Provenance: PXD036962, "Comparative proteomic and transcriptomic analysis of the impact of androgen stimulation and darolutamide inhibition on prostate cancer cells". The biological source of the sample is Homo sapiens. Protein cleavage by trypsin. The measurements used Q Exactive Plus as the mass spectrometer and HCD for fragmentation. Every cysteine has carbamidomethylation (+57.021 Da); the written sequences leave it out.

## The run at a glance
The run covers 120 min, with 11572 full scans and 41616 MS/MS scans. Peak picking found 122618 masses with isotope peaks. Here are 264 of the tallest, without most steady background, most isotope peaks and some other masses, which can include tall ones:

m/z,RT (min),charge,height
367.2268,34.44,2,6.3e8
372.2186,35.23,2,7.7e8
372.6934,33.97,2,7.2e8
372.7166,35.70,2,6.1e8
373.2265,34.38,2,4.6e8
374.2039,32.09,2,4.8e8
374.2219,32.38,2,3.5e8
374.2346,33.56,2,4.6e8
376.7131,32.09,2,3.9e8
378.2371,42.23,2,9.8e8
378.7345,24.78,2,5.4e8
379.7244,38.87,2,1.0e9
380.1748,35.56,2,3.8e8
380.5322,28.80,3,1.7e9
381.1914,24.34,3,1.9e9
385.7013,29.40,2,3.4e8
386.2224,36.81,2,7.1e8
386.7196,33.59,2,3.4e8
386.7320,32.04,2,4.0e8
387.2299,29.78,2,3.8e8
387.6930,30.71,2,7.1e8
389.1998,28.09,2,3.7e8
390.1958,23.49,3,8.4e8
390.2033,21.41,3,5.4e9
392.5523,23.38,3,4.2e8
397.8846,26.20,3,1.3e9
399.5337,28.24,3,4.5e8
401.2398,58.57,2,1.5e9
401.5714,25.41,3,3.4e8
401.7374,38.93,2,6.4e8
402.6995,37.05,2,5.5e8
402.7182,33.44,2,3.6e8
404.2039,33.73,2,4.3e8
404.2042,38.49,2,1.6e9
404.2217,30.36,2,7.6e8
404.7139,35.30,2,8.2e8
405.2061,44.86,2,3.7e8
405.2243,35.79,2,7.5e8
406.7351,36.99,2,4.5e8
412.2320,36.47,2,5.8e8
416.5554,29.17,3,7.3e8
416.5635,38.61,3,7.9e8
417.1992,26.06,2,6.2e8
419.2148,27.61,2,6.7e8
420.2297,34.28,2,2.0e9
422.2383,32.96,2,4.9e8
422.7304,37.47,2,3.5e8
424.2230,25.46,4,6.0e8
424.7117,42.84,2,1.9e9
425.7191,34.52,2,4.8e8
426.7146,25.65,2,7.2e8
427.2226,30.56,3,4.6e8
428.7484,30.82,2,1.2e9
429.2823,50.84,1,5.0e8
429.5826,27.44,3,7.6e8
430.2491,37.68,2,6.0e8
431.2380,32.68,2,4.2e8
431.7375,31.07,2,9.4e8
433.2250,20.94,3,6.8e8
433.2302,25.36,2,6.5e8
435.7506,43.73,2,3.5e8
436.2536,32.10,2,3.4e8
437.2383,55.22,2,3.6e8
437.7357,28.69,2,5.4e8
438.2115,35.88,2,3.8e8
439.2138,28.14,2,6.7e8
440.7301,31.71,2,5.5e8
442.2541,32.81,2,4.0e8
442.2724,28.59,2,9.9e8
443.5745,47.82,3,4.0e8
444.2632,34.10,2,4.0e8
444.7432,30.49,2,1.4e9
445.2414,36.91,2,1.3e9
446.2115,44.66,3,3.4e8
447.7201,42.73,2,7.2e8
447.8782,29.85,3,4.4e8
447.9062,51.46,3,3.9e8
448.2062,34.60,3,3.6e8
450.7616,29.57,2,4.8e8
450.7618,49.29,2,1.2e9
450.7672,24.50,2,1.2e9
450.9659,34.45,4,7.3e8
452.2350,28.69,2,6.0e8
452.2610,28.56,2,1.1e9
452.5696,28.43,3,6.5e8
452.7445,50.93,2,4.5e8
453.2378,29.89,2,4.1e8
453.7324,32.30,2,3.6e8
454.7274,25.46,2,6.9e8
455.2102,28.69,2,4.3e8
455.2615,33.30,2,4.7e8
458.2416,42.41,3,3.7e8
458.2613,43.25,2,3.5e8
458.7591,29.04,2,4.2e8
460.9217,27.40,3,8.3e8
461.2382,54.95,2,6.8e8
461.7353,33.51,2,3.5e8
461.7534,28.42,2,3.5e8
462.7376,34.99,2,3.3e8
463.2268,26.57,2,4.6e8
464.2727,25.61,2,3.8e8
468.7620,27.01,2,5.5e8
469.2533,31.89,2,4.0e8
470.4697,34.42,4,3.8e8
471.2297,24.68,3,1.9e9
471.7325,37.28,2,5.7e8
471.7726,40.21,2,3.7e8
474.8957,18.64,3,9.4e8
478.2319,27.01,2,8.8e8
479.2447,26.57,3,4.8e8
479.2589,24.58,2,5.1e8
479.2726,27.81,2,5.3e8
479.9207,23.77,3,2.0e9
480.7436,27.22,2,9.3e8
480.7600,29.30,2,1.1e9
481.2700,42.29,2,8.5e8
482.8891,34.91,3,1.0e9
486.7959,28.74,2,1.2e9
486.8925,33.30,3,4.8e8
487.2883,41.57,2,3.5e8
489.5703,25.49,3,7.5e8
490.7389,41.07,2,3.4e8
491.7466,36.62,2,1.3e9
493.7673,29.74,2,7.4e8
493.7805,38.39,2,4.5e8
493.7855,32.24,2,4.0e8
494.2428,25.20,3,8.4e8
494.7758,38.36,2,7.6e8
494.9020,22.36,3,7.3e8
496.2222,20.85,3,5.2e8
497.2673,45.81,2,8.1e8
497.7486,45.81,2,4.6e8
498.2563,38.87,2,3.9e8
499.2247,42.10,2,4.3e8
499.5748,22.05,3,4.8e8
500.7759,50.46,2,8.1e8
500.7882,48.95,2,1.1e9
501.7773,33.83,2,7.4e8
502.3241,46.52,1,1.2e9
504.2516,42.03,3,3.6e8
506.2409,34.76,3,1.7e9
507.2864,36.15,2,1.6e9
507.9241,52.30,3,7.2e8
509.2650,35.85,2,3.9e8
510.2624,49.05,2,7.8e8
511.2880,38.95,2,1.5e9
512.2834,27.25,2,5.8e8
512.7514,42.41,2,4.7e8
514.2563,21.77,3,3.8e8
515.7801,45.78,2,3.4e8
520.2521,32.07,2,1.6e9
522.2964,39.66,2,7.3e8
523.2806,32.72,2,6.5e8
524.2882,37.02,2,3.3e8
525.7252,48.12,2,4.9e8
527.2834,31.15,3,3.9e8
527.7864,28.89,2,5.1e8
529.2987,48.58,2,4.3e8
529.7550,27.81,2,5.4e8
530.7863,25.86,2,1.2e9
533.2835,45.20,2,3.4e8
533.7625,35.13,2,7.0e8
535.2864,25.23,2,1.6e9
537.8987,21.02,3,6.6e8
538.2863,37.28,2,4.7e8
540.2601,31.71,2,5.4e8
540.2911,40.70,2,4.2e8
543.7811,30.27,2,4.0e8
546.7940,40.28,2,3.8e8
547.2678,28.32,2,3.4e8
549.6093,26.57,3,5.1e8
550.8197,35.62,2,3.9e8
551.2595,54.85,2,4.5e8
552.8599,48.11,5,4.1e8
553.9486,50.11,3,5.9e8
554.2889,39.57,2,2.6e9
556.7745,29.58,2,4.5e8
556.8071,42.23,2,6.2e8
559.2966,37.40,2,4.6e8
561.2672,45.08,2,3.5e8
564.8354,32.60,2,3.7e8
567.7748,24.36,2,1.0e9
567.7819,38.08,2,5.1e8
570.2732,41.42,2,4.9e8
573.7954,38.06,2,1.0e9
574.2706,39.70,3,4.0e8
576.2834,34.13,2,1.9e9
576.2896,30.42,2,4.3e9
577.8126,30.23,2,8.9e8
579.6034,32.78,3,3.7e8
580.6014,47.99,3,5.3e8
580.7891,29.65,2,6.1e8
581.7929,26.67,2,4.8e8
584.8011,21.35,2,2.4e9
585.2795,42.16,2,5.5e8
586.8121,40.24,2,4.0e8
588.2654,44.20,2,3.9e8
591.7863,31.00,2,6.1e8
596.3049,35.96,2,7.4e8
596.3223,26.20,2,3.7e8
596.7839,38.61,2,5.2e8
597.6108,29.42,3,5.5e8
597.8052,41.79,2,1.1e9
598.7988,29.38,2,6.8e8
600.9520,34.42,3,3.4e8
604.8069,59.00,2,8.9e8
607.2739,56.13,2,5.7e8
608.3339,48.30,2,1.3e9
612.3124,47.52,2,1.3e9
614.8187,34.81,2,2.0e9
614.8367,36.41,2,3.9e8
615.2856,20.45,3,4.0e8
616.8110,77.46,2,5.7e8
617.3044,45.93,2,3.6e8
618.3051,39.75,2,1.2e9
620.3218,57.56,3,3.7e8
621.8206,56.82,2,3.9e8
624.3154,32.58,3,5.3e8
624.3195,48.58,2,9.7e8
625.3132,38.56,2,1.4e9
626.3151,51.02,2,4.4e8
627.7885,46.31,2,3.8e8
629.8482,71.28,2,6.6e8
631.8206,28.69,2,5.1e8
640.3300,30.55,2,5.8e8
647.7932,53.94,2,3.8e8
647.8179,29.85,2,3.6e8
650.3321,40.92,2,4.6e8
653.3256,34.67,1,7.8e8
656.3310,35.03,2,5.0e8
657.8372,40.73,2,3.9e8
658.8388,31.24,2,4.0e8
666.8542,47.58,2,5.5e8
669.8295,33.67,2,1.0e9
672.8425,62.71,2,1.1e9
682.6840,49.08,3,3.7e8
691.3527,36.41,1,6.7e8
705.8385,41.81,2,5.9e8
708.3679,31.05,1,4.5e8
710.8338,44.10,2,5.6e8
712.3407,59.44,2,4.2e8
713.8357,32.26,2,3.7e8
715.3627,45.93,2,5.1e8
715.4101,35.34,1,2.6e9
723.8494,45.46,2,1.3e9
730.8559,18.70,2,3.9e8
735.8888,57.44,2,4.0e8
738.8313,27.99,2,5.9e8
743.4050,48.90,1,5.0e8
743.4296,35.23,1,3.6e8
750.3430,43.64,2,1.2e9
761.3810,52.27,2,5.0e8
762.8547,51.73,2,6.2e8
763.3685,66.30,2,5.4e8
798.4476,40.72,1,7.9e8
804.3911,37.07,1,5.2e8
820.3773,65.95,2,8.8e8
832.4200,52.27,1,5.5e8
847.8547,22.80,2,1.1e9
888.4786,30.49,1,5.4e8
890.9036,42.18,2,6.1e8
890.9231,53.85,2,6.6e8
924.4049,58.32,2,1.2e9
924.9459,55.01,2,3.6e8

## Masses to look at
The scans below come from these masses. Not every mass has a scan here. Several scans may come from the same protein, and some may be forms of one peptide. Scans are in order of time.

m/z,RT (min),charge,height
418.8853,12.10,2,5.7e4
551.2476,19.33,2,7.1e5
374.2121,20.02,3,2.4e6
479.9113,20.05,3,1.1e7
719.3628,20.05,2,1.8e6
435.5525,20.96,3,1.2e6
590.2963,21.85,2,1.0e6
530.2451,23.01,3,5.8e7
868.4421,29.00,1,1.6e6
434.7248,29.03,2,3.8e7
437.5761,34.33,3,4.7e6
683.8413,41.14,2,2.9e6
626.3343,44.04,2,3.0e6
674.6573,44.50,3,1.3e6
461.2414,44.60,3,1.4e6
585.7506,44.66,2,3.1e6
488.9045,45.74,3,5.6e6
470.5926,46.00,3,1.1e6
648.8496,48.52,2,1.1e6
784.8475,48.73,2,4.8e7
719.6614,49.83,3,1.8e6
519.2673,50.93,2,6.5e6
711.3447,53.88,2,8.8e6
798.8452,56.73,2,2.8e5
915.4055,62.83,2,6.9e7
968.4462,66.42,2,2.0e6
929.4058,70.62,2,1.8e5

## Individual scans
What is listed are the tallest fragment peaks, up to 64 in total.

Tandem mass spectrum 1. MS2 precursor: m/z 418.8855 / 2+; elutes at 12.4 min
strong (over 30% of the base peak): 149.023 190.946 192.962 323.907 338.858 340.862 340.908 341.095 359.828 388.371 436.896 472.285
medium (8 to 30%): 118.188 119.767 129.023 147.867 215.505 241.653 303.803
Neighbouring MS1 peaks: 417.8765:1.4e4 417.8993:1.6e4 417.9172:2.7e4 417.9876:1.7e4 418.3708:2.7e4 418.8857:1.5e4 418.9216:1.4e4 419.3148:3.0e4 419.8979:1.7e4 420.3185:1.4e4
Call: none found

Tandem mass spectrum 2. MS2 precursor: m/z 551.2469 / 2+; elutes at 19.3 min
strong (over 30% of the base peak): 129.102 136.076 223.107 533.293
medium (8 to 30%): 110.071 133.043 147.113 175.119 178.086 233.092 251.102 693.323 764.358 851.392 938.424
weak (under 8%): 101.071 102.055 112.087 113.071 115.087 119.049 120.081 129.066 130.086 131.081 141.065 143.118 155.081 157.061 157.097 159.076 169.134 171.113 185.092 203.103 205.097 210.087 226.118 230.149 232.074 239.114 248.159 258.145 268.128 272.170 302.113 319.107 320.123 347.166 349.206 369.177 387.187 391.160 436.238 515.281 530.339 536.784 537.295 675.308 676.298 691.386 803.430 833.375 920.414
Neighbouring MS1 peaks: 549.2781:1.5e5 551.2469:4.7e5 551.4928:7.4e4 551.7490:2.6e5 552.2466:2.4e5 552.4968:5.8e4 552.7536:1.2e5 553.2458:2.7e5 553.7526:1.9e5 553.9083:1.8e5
Call: YSSACPSTTK, 0.99
Identified fragments: y1-18 = 129.102 | y1-17 = 130.086 | internal-SA-28 = 131.081 | imm(C(cam)) = 133.043 | imm(Y) = 136.076 | internal-SA-18 = 141.065 | y1 = 147.113 | internal-PS-28 = 157.097 | internal-SA = 159.076 | internal-PS = 185.092 | internal-TT = 203.103 | a2 = 223.107 | y2-18 = 230.149 | internal-AC = 232.074 | b2-18 = 233.092 | y2 = 248.159 | b2 = 251.102 | y5-18^2+ = 258.145 | internal-SAC = 319.107 | b3-18 = 320.123 | y6^2+ = 347.166 | y3 = 349.206 | internal-PSTT = 387.187 | b4-18 = 391.160 | y4 = 436.238 | y5-18 = 515.281 | y5 = 533.293 | y6-18 = 675.308 | y6-17 = 676.298 | y6 = 693.323 | y7 = 764.358 | y8-18 = 833.375 | y8 = 851.392 | y9-18 = 920.414 | y9 = 938.424

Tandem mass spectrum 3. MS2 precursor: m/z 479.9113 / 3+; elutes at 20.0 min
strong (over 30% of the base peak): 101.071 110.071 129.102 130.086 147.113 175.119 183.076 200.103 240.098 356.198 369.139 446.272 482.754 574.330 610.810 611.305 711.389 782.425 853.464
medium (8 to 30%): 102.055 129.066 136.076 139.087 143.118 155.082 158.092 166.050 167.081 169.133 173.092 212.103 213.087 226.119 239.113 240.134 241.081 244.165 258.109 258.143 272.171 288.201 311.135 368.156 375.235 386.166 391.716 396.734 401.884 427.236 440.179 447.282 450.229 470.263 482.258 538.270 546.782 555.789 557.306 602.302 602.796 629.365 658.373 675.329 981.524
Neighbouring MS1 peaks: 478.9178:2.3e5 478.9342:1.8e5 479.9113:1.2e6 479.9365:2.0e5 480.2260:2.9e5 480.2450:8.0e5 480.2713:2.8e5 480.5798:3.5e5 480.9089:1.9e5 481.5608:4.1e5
Call: AQQEQAAHQASLR, 0.99
Identified fragments: imm(Q) = 101.071 | imm(E) = 102.055 | imm(H) = 110.071 | y1-17 = 158.092 | y1 = 175.119 | b2-17 = 183.076 | b2 = 200.103 | internal-QE-18 = 240.098 | internal-QE = 258.109 | y2 = 288.201 | b3-17 = 311.135 | y6^2+ = 356.198 | internal-QQE-18 = 368.156 | y3 = 375.235 | internal-QQE = 386.166 | y7^2+ = 391.716 | y8^2+ = 427.236 | b4-17 = 440.179 | y4 = 446.272 | y9-18^2+ = 482.258 | y9-17^2+ = 482.754 | y10-18^2+ = 546.782 | y10^2+ = 555.789 | y5-17 = 557.306 | y5 = 574.330 | y11-18^2+ = 610.810 | y11-17^2+ = 611.305 | y12-17^2+ = 675.329 | y6 = 711.389 | y7 = 782.425 | y8 = 853.464 | y9 = 981.524

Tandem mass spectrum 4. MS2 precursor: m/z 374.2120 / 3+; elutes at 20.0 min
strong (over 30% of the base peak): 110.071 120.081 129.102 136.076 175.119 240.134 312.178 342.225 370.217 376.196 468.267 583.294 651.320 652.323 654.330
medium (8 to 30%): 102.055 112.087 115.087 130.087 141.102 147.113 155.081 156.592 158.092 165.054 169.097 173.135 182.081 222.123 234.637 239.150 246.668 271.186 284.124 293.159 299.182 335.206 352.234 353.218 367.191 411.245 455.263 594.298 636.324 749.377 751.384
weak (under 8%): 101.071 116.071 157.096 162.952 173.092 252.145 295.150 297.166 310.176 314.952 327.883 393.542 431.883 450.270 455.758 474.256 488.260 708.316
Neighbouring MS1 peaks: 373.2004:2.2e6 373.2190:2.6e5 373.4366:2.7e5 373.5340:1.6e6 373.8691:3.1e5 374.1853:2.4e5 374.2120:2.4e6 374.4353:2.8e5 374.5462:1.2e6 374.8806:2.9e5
Call: QKIPADGVHR, 0.99
Identified fragments: a1 = 101.071 | imm(H) = 110.071 | imm(R-17) = 112.087 | b2-18^2+ = 120.081 | internal-GV-28 = 129.102 | internal-PA-28 = 141.102 | y2^2+ = 156.592 | internal-GV = 157.096 | y1-17 = 158.092 | internal-PA = 169.097 | y1 = 175.119 | y4^2+ = 234.637 | b2-18 = 239.150 | b2-17 = 240.134 | internal-PAD = 284.124 | y2-17 = 295.150 | y2 = 312.178 | b3-18 = 352.234 | b3-17 = 353.218 | y7-18^2+ = 367.191 | y7^2+ = 376.196 | y3 = 411.245 | b4-17 = 450.270 | y4 = 468.267 | y5 = 583.294 | y6 = 654.330 | y7 = 751.384

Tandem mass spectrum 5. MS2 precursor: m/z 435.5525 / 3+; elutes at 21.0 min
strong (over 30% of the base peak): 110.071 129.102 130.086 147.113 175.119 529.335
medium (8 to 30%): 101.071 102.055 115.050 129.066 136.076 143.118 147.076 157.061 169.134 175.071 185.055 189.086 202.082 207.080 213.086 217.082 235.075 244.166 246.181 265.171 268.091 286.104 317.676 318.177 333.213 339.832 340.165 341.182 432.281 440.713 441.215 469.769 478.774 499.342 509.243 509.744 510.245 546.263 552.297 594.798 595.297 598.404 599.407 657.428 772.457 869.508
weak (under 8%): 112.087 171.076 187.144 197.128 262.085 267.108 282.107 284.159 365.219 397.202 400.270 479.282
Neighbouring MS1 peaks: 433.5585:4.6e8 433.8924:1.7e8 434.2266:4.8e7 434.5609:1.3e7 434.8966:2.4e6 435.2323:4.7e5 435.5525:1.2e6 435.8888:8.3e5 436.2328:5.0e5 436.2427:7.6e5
Call: SNM[+15.9949]SPDKPVSVK, 0.90
Identified fragments: y1-18 = 129.102 | y1-17 = 130.086 | y1 = 147.113 | b2-17 = 185.055 | b2 = 202.082 | y2 = 246.181 | y5^2+ = 265.171 | internal-PVS = 284.159 | y3 = 333.213 | internal-PDK = 341.182 | y4 = 432.281 | y9-18^2+ = 469.769 | y9^2+ = 478.774 | y5 = 529.335 | y10^2+ = 552.297 | y6 = 657.428 | y7 = 772.457 | y8 = 869.508

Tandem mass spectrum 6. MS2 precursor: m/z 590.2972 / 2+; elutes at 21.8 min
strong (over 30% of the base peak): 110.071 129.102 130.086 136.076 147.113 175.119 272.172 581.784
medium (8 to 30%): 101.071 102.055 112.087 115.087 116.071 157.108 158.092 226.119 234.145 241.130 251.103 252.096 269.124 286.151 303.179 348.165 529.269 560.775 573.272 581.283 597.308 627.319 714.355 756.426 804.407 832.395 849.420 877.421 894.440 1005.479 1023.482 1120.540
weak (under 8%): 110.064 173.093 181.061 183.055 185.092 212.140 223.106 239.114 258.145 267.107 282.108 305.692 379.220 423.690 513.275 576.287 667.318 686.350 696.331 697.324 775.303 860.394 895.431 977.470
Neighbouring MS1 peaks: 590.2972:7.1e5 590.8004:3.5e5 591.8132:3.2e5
Call: RENLNSYQR, 0.99
Identified fragments: imm(Q) = 101.071 | imm(E) = 102.055 | imm(R-17) = 112.087 | imm(Y) = 136.076 | y1-18 = 157.108 | y1-17 = 158.092 | y1 = 175.119 | internal-SY-28 = 223.106 | internal-SY = 251.103 | b2-17 = 269.124 | b2 = 286.151 | y2 = 303.179 | b4 = 513.275 | precursor-18^2+ = 581.283 | precursor-17^2+ = 581.784 | b5 = 627.319 | y5 = 667.318 | b6-18 = 696.331 | b6-17 = 697.324 | b6 = 714.355 | a7 = 849.420 | b7-17 = 860.394 | b7 = 877.421 | y7 = 894.440 | b8 = 1005.479 | y8 = 1023.482

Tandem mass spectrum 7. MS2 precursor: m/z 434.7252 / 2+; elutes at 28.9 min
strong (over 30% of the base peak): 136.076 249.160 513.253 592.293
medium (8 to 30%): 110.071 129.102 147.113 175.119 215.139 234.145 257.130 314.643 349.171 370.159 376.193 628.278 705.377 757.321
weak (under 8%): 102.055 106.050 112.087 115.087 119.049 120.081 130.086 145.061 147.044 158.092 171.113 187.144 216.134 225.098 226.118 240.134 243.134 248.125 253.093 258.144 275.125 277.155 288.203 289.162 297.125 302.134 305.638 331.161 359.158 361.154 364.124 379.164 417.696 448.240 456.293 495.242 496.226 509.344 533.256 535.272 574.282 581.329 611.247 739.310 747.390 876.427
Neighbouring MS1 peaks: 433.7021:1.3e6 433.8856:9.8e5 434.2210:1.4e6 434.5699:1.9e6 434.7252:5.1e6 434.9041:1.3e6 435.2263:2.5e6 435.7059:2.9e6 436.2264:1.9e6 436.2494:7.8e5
Call: YLGSVDSK, 0.99
Identified fragments: y1-18 = 129.102 | y1-17 = 130.086 | imm(Y) = 136.076 | internal-GS = 145.061 | y1 = 147.113 | internal-LG = 171.113 | y2-18 = 216.134 | y2 = 234.145 | internal-LGS-18 = 240.134 | a2 = 249.160 | internal-LGS = 258.144 | b2 = 277.155 | internal-SVD = 302.134 | y3-18 = 331.161 | y3 = 349.171 | internal-GSVD = 359.158 | y4 = 448.240 | y5 = 535.272 | y6-18 = 574.282 | y6 = 592.293 | y7 = 705.377

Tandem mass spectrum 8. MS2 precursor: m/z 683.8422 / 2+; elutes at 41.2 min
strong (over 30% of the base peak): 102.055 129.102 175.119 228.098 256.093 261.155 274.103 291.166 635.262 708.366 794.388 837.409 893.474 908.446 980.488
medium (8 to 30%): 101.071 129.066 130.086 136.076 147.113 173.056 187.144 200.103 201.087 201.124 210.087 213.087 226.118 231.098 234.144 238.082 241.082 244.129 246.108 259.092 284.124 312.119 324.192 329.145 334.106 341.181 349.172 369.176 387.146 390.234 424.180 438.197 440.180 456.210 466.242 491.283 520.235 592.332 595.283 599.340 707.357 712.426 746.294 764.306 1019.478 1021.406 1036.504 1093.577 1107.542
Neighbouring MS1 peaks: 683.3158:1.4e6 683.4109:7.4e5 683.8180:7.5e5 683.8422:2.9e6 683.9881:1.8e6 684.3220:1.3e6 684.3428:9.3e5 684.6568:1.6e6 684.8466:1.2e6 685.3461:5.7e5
Call: N[+0.9840]GTLSVSDTTVGSK, 0.98
Identified fragments: y1-18 = 129.102 | y1-17 = 130.086 | y1 = 147.113 | b2 = 173.056 | internal-LS = 201.124 | internal-VGS-18 = 226.118 | y2 = 234.144 | internal-VGS = 244.129 | a3 = 246.108 | b3-18 = 256.093 | b3 = 274.103 | y3 = 291.166 | b4-18 = 369.176 | y4 = 390.234 | b5-18 = 456.210 | y5 = 491.283 | y6 = 592.332 | y7 = 707.357 | y8 = 794.388 | y10 = 980.488 | y11 = 1093.577

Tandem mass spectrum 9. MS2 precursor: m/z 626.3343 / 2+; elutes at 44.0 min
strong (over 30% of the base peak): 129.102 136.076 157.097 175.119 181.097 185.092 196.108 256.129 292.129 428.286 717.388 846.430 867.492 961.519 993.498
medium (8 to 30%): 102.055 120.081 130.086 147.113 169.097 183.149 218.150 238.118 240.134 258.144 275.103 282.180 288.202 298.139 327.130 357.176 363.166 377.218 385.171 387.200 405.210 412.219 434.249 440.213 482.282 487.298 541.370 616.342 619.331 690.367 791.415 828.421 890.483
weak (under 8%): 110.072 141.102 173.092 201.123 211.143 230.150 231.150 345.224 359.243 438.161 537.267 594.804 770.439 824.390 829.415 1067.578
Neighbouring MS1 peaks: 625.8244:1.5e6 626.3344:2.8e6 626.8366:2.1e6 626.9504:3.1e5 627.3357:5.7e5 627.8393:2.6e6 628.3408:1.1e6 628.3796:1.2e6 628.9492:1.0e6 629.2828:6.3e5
Call: SPAEPNDIPIAK, 0.99
Identified fragments: imm(E) = 102.055 | y1-18 = 129.102 | y1-17 = 130.086 | y1 = 147.113 | a2 = 157.097 | b2 = 185.092 | y2-17 = 201.123 | y2 = 218.150 | b3-18 = 238.118 | b3 = 256.129 | internal-PIA = 282.180 | internal-PAE = 298.139 | internal-PND = 327.130 | a4 = 357.176 | b4 = 385.171 | y4 = 428.286 | y8^2+ = 434.249 | internal-PNDI = 440.213 | internal-PNDIP = 537.267 | y5 = 541.370 | y7 = 770.439 | y8 = 867.492 | y10 = 1067.578

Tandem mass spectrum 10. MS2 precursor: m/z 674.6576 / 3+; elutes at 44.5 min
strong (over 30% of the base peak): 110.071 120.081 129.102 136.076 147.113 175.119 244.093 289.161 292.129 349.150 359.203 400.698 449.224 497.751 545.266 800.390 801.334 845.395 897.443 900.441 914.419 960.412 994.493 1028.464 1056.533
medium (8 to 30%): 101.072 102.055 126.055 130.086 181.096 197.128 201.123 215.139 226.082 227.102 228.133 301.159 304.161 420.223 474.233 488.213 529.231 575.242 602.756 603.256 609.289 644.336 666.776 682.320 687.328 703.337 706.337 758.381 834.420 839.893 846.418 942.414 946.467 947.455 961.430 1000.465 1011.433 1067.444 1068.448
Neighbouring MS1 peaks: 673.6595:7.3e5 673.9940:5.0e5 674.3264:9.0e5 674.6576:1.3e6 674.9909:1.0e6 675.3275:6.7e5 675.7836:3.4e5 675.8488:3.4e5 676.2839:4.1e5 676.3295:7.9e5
Call: SREDSPELNPPPGIEDNR, 0.99
Identified fragments: imm(E) = 102.055 | y1 = 175.119 | internal-PE = 227.102 | internal-LN = 228.133 | y2 = 289.161 | y7^2+ = 400.698 | y8^2+ = 449.224 | b4 = 488.213 | y9^2+ = 497.751 | b5 = 575.242 | internal-PPGIED = 609.289 | y6 = 703.337 | y7 = 800.390 | b7 = 801.334 | y8 = 897.443 | b8 = 914.419 | y9 = 994.493 | a9 = 1000.465 | b9-17 = 1011.433 | b9 = 1028.464

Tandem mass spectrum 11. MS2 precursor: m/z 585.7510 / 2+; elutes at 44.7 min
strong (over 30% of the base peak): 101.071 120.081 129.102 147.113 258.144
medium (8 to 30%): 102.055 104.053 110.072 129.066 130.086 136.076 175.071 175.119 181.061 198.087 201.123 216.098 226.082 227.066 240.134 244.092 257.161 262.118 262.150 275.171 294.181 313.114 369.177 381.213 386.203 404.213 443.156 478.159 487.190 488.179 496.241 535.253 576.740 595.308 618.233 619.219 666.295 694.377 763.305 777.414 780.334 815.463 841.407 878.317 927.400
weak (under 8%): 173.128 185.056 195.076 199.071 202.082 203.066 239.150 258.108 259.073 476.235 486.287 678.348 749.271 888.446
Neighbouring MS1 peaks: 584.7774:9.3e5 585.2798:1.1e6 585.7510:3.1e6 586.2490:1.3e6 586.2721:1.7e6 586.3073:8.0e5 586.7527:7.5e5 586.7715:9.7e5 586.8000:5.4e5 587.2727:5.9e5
Call: QDFNMMEQK, 0.99
Identified fragments: a1 = 101.071 | imm(E) = 102.055 | imm(M) = 104.053 | imm(F) = 120.081 | y1-18 = 129.102 | y1-17 = 130.086 | y1 = 147.113 | a2 = 216.098 | b2-18 = 226.082 | b2-17 = 227.066 | b2 = 244.092 | y2-18 = 257.161 | internal-EQ = 258.108 | y2-17 = 258.144 | internal-FN = 262.118 | y2 = 275.171 | y3-18 = 386.203 | y3 = 404.213 | b4-18 = 487.190 | b4-17 = 488.179 | y4 = 535.253 | precursor-18^2+ = 576.740 | b5-18 = 618.233 | b5-17 = 619.219 | y5 = 666.295 | b6-18 = 749.271 | y6-17 = 763.305 | y6 = 780.334 | b7-18 = 878.317 | y7 = 927.400
Likely also present: DSQM[+15.9949]VVDSFK [z=2] - b2 = 203.066 | y2 = 294.181 | y3 = 381.213 | b4 = 478.159 | y4 = 496.241 | y5 = 595.308 | y6 = 694.377 | y7 = 841.407

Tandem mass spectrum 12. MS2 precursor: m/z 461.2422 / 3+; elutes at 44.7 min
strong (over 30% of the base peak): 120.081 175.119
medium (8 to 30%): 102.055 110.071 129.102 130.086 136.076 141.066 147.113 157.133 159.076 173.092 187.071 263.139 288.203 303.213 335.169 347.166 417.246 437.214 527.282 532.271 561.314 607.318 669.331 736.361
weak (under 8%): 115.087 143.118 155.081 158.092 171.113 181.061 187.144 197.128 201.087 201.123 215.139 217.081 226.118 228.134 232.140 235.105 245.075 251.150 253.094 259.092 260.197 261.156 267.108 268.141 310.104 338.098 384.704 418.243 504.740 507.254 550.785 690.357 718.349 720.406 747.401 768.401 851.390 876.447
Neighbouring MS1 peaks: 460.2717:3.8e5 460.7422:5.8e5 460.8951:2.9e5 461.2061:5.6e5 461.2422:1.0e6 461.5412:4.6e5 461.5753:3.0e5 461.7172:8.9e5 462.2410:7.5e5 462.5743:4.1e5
Call: [+27.9949]-NILHESEIDKR, 0.45
Identified fragments: imm(E) = 102.055 | imm(H) = 110.071 | y1-17 = 158.092 | y1 = 175.119 | a2 = 228.134 | y2 = 303.213 | y3 = 418.243 | y8^2+ = 507.254 | y6 = 747.401 | b7 = 851.390 | y7 = 876.447

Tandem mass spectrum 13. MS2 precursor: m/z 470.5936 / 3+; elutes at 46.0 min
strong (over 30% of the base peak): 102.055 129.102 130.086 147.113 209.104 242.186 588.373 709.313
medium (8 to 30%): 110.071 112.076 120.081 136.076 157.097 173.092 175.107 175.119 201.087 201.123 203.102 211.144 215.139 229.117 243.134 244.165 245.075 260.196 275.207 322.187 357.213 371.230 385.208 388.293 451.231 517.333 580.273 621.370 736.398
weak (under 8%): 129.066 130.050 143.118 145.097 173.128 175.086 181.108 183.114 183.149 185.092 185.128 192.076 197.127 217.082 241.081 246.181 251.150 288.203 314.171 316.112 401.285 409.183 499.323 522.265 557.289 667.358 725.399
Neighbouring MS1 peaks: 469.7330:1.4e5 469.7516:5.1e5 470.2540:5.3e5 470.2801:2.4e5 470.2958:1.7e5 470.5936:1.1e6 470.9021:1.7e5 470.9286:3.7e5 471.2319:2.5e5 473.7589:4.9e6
Call: AHLEEEIAELKK, 0.99
Identified fragments: imm(E) = 102.055 | imm(H) = 110.071 | y1-18 = 129.102 | y1-17 = 130.086 | y1 = 147.113 | a2 = 181.108 | b2 = 209.104 | y2 = 275.207 | internal-EIA = 314.171 | b3 = 322.187 | internal-ELK = 371.230 | y3 = 388.293 | b4 = 451.231 | y4-18 = 499.323 | y4 = 517.333 | b5 = 580.273 | y5 = 588.373 | b6 = 709.313

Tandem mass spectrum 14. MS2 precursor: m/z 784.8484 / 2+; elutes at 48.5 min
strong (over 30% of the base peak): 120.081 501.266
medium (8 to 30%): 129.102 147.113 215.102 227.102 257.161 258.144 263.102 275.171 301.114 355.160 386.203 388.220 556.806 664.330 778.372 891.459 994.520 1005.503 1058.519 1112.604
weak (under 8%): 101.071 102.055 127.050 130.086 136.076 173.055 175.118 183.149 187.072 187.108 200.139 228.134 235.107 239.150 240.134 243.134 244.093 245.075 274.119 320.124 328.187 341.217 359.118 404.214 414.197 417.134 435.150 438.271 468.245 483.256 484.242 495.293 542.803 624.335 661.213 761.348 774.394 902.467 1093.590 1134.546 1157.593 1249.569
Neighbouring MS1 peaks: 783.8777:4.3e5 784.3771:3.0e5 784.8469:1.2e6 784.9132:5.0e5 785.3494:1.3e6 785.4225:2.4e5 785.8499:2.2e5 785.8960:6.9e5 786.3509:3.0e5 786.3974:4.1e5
Call: GDFDENLNYPEQK, 0.99
Identified fragments: imm(Q) = 101.071 | imm(E) = 102.055 | imm(F) = 120.081 | y1-18 = 129.102 | y1-17 = 130.086 | imm(Y) = 136.076 | y1 = 147.113 | b2 = 173.055 | internal-NL-28 = 200.139 | internal-PE = 227.102 | internal-NL = 228.134 | internal-DF-28 = 235.107 | internal-EN = 244.093 | internal-DE = 245.075 | y2-18 = 257.161 | y2-17 = 258.144 | internal-DF = 263.102 | y2 = 275.171 | b3 = 320.124 | internal-PEQ = 355.160 | internal-DEN = 359.118 | y3-18 = 386.203 | y3 = 404.214 | b4 = 435.150 | y4-18 = 483.256 | y4-17 = 484.242 | y4 = 501.266 | b6-17 = 661.213 | y5 = 664.330 | y6-17 = 761.348 | y6 = 778.372 | y7 = 891.459 | y8 = 1005.503 | y9 = 1134.546 | y10 = 1249.569

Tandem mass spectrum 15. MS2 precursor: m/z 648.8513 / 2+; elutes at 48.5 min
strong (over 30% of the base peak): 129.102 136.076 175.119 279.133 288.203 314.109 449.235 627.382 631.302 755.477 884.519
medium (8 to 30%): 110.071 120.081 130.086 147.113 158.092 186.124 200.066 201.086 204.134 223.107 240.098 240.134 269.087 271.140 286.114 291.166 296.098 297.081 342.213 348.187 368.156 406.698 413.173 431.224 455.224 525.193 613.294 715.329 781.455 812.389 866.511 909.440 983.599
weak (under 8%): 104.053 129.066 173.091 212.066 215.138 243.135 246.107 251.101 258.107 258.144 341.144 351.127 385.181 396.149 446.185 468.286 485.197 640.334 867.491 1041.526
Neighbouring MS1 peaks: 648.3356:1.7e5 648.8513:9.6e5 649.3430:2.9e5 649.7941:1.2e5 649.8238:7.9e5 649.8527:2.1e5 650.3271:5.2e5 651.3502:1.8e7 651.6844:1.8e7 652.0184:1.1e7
Call: [+27.9949]-GNNVEKPLELR, 0.75
Identified fragments: y1-17 = 158.092 | y1 = 175.119 | b2 = 200.066 | a3 = 286.114 | y2 = 288.203 | b3-18 = 296.098 | b3-17 = 297.081 | b3 = 314.109 | a4 = 385.181 | b4-17 = 396.149 | b4 = 413.173 | b5-17 = 525.193 | y5 = 627.382 | precursor-17^2+ = 640.334 | y6 = 755.477 | y7-18 = 866.511 | y7-17 = 867.491 | y7 = 884.519

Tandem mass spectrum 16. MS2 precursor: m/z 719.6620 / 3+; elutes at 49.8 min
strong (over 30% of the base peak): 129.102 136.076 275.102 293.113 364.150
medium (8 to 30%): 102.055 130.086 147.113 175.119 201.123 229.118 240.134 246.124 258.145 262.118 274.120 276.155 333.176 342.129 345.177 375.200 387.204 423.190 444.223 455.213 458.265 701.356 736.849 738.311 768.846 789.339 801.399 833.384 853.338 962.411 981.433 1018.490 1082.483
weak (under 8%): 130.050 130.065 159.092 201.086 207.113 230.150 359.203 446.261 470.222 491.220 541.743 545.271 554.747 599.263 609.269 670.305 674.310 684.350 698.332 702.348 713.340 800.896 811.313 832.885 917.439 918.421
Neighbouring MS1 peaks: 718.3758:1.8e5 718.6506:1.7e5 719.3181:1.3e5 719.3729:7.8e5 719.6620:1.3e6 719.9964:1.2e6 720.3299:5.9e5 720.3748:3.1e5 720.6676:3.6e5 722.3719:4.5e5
Call: [+42.0106]-SYAEKPDEITKDEWM[+15.9949]EK, 0.99
Identified fragments: a1 = 102.055 | y1-18 = 129.102 | b1 = 130.050 | y1-17 = 130.086 | imm(Y) = 136.076 | y1 = 147.113 | imm(W) = 159.092 | internal-AE = 201.086 | internal-TK = 230.150 | y2-18 = 258.145 | b2-18 = 275.102 | y2 = 276.155 | b2 = 293.113 | internal-PDE = 342.129 | internal-TKD = 345.177 | b3 = 364.150 | y3 = 423.190 | internal-PDEI = 455.213 | internal-EKPD = 470.222 | y7^2+ = 491.220 | y8^2+ = 541.743 | y4-64 = 545.271 | y4 = 609.269 | y5-64 = 674.310 | precursor-64^3+ = 698.332 | y12-64^2+ = 736.849 | y5 = 738.311 | y12^2+ = 768.846 | y6-64 = 789.339 | y6 = 853.338 | y7-64 = 917.439 | b8 = 962.411 | y7 = 981.433 | y8 = 1082.483

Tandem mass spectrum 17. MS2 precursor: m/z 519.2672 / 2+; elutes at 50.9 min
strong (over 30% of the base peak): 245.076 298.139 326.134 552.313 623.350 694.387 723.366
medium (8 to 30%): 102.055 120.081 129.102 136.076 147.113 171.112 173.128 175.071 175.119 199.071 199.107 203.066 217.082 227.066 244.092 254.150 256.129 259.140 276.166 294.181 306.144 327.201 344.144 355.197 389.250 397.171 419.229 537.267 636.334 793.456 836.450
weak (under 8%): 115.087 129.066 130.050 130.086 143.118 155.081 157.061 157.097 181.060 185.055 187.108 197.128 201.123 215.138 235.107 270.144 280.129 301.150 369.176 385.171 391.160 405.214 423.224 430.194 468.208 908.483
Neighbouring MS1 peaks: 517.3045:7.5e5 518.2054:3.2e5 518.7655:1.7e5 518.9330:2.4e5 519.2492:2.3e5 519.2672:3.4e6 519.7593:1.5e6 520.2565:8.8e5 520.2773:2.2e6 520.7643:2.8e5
Call: EDVAAYITR, 0.99
Identified fragments: a1 = 102.055 | imm(Y) = 136.076 | internal-VA-28 = 143.118 | internal-VA = 171.112 | y1 = 175.119 | internal-IT-18 = 197.128 | internal-IT = 215.138 | a2 = 217.082 | b2-18 = 227.066 | internal-AY = 235.107 | b2 = 245.076 | y2-17 = 259.140 | y2 = 276.166 | internal-AAY = 306.144 | b3-18 = 326.134 | b3 = 344.144 | y3 = 389.250 | b4-18 = 397.171 | internal-VAAY = 405.214 | internal-AAYI = 419.229 | b5-18 = 468.208 | y4 = 552.313 | y5 = 623.350 | y6 = 694.387 | y7 = 793.456 | y8 = 908.483

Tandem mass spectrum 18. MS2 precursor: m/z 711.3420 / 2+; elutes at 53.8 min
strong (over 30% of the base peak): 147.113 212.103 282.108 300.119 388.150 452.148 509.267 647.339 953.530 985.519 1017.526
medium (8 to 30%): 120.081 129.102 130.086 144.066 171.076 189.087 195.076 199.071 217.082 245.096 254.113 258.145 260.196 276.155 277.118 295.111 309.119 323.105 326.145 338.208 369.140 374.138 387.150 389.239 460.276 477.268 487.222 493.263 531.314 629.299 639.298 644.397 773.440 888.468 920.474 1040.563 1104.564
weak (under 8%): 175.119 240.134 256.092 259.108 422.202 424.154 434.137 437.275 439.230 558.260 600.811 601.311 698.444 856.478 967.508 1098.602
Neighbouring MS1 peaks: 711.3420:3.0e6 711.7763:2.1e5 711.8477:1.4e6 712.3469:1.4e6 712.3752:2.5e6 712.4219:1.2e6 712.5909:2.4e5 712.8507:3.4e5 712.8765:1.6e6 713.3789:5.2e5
Call: DTTSPM[+15.9949]ELAALEK, 0.90
Identified fragments: y1-18 = 129.102 | y1-17 = 130.086 | y1 = 147.113 | a2 = 189.087 | b2-18 = 199.071 | b2 = 217.082 | y2-18 = 258.145 | y2 = 276.155 | b3-18 = 300.119 | internal-PM[+15.9949]E = 374.138 | b4-18 = 387.150 | y3 = 389.239 | y4 = 460.276 | y9-64^2+ = 477.268 | internal-PM[+15.9949]EL = 487.222 | y9^2+ = 509.267 | y5 = 531.314 | internal-PM[+15.9949]ELA = 558.260 | internal-PM[+15.9949]ELAA = 629.299 | y6 = 644.397 | y7 = 773.440 | y8-64 = 856.478 | y8 = 920.474 | y9-64 = 953.530 | y9 = 1017.526 | y10-64 = 1040.563 | y10 = 1104.564

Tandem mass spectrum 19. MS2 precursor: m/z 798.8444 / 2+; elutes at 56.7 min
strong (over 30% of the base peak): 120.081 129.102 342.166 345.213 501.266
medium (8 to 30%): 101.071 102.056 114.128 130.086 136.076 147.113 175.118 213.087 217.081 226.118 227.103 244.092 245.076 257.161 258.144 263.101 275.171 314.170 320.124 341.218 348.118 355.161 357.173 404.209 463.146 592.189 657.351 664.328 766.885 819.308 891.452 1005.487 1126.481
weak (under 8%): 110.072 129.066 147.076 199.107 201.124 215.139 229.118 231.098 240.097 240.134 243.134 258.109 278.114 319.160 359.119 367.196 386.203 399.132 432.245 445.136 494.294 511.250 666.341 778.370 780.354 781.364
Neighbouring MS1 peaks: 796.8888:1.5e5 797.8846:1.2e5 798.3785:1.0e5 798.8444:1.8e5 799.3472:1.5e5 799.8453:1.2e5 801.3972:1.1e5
Compared with scan 14, this peptide measures about 27.99 Da heavier. The peaks in common include scan 14's y1, y2, y3, y4, y5, y6, y7 and y8. Shifted by that mass: that scan's b3 to 348.118, b4 to 463.146.
Call: [+27.9949]-GDFDENLNYPEQK, 0.85
Identified fragments: imm(Q) = 101.071 | imm(E) = 102.056 | imm(F) = 120.081 | y1-18 = 129.102 | y1-17 = 130.086 | imm(Y) = 136.076 | y1 = 147.113 | internal-PE-28 = 199.107 | internal-DE-28 = 217.081 | internal-PE = 227.103 | internal-EQ-18 = 240.097 | internal-EN = 244.092 | internal-DE = 245.076 | y2-18 = 257.161 | internal-EQ = 258.109 | y2-17 = 258.144 | internal-DF = 263.101 | y2 = 275.171 | internal-NY = 278.114 | a3 = 320.124 | b3 = 348.118 | internal-PEQ = 355.161 | internal-ENL = 357.173 | internal-DEN = 359.119 | y3-18 = 386.203 | y3 = 404.209 | b4-18 = 445.136 | b4 = 463.146 | y4 = 501.266 | b5 = 592.189 | y5 = 664.328 | y6 = 778.370 | b7 = 819.308 | y7 = 891.452 | y8 = 1005.487

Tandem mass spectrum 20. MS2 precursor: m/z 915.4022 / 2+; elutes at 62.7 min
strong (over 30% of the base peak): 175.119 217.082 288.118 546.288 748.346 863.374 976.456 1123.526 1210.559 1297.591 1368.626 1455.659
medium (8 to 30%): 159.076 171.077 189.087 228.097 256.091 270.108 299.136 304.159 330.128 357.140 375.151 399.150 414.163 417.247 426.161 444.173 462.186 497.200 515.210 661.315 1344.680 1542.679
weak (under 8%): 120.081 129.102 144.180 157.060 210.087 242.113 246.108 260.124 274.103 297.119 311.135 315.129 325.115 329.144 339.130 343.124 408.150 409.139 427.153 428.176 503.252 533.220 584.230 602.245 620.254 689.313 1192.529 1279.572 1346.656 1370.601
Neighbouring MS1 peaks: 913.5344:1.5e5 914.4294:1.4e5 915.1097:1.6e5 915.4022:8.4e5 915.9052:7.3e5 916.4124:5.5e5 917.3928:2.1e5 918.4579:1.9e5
Call: TDASSASSFLDSDELER, 0.99
Identified fragments: imm(F) = 120.081 | internal-AS = 159.076 | y1 = 175.119 | a2 = 189.087 | b2 = 217.082 | internal-ASS-18 = 228.097 | internal-ASS = 246.108 | internal-DAS-18 = 256.091 | a3 = 260.124 | b3-18 = 270.108 | internal-DAS = 274.103 | b3 = 288.118 | y2 = 304.159 | b4-18 = 357.140 | b4 = 375.151 | y3 = 417.247 | b5-18 = 444.173 | b5 = 462.186 | b6-18 = 515.210 | b6 = 533.220 | y4 = 546.288 | b7-18 = 602.245 | b7 = 620.254 | y5 = 661.315 | y6 = 748.346 | y7 = 863.374 | y8 = 976.456 | y9 = 1123.526 | y10 = 1210.559 | y11-18 = 1279.572 | y11 = 1297.591 | y12 = 1368.626 | y13 = 1455.659 | y14 = 1542.679

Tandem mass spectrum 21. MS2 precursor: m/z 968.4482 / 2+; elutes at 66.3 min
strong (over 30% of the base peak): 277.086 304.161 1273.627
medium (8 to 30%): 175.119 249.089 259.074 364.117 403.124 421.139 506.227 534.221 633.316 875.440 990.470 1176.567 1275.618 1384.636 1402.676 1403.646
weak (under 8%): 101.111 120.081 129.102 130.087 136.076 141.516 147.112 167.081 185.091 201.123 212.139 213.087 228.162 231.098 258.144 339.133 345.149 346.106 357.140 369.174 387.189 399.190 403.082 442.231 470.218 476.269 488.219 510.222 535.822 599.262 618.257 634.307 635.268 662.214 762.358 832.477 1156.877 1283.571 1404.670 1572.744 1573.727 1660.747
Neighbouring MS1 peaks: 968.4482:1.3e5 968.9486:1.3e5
Call: M[+15.9949]ESGIEPSVDLETLDER, 0.99
Identified fragments: internal-PS-18 = 167.081 | y1 = 175.119 | internal-PS = 185.091 | b2-64 = 213.087 | internal-ET = 231.098 | a2 = 249.089 | internal-SGI = 258.144 | b2-18 = 259.074 | b2 = 277.086 | y2 = 304.161 | b3-18 = 346.106 | b4-64 = 357.140 | b3 = 364.117 | internal-ESGI = 387.189 | b4-18 = 403.124 | b4 = 421.139 | a5 = 506.227 | b5 = 534.221 | b6-64 = 599.262 | y5 = 633.316 | y6 = 762.358 | y7 = 875.440 | y8 = 990.470 | y10 = 1176.567 | y11 = 1273.627 | y12-18 = 1384.636 | y12 = 1402.676

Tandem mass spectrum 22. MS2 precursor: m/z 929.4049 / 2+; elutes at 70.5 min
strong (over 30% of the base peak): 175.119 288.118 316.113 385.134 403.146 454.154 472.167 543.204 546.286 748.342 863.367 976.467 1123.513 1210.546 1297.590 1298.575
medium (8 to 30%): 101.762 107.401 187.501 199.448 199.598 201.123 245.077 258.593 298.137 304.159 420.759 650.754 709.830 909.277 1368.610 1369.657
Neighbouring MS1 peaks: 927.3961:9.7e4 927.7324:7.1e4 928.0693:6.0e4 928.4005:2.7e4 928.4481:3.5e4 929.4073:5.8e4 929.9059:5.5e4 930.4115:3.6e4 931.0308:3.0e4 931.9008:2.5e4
Against scan 20, the neutral mass is about 28.01 Da heavier. The peaks in common include that scan's y4, y6, y7, y8, y9, y10, y11 and y12. Moved by the same mass: that scan's b4 to 403.146.
Call: [+27.9949]-TDASSASSFLDSDELER, 0.85
Identified fragments: y1 = 175.119 | b2 = 245.077 | a3 = 288.118 | y2 = 304.159 | b3 = 316.113 | b4-18 = 385.134 | b4 = 403.146 | b5-18 = 472.167 | b6-18 = 543.204 | y4 = 546.286 | y6 = 748.342 | y7 = 863.367 | y8 = 976.467 | y9 = 1123.513 | y10 = 1210.546 | y11 = 1297.590 | y12 = 1368.610

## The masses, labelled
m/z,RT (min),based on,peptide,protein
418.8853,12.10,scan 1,unknown,-
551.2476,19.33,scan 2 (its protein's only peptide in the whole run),YSSACPSTTK,MAP2 (rests on one peptide)
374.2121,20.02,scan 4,QKIPADGVHR,KMT2A
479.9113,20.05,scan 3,AQQEQAAHQASLR,TACC2
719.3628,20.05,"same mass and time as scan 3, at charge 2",AQQEQAAHQASLR,TACC2
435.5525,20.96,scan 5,SNM[+15.9949]SPDKPVSVK,SLC4A7 (or a close relative)
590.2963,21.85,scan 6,RENLNSYQR,CWC22
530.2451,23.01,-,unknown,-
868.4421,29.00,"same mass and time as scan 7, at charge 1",YLGSVDSK,PACS1
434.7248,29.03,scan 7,YLGSVDSK,PACS1
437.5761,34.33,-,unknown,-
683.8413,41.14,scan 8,N[+0.9840]GTLSVSDTTVGSK,NOL10
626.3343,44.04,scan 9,SPAEPNDIPIAK,TACC2
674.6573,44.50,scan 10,SREDSPELNPPPGIEDNR,KMT2A
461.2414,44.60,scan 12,[+27.9949]-NILHESEIDKR (only a guess),"CWC22, if the peptide is right"
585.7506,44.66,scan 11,QDFNMMEQK,ADD1
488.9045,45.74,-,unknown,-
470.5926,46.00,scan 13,AHLEEEIAELKK,CEP128
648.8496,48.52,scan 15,[+27.9949]-GNNVEKPLELR (uncertain),"DSG2, if the peptide is right"
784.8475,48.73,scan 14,GDFDENLNYPEQK,VPS29
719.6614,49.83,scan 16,[+42.0106]-SYAEKPDEITKDEWM[+15.9949]EK,GID8
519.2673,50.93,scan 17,EDVAAYITR,GPT2
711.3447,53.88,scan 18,DTTSPM[+15.9949]ELAALEK,PACS1
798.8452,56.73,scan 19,[+27.9949]-GDFDENLNYPEQK,VPS29
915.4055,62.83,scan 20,TDASSASSFLDSDELER,RBM39
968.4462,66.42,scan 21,M[+15.9949]ESGIEPSVDLETLDER,GID8
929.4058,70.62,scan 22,[+27.9949]-TDASSASSFLDSDELER,RBM39

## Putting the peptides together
- Scans 3 and 9: 2 peptides of Transforming acidic coiled-coil-containing protein 2 (TACC2, O95359). These scans cover residues 2321-2332 and 2899-2911 of its 2948 residues.
- Scans 4 and 10: 2 peptides of Histone-lysine N-methyltransferase 2A (KMT2A, Q03164). These scans cover residues 1391-1400 and 1854-1871 of its 3969 residues.
- Scans 7 and 18: 2 peptides of Phosphofurin acidic cluster sorting protein 1 (PACS1, Q6VY07). These scans cover residues 427-439 and 672-679 of its 963 residues.
- Scans 16 and 21: 2 peptides of Glucose-induced degradation protein 8 homolog (GID8, Q9NWU2). These scans cover residues 2-18 and 51-67 of its 228 residues.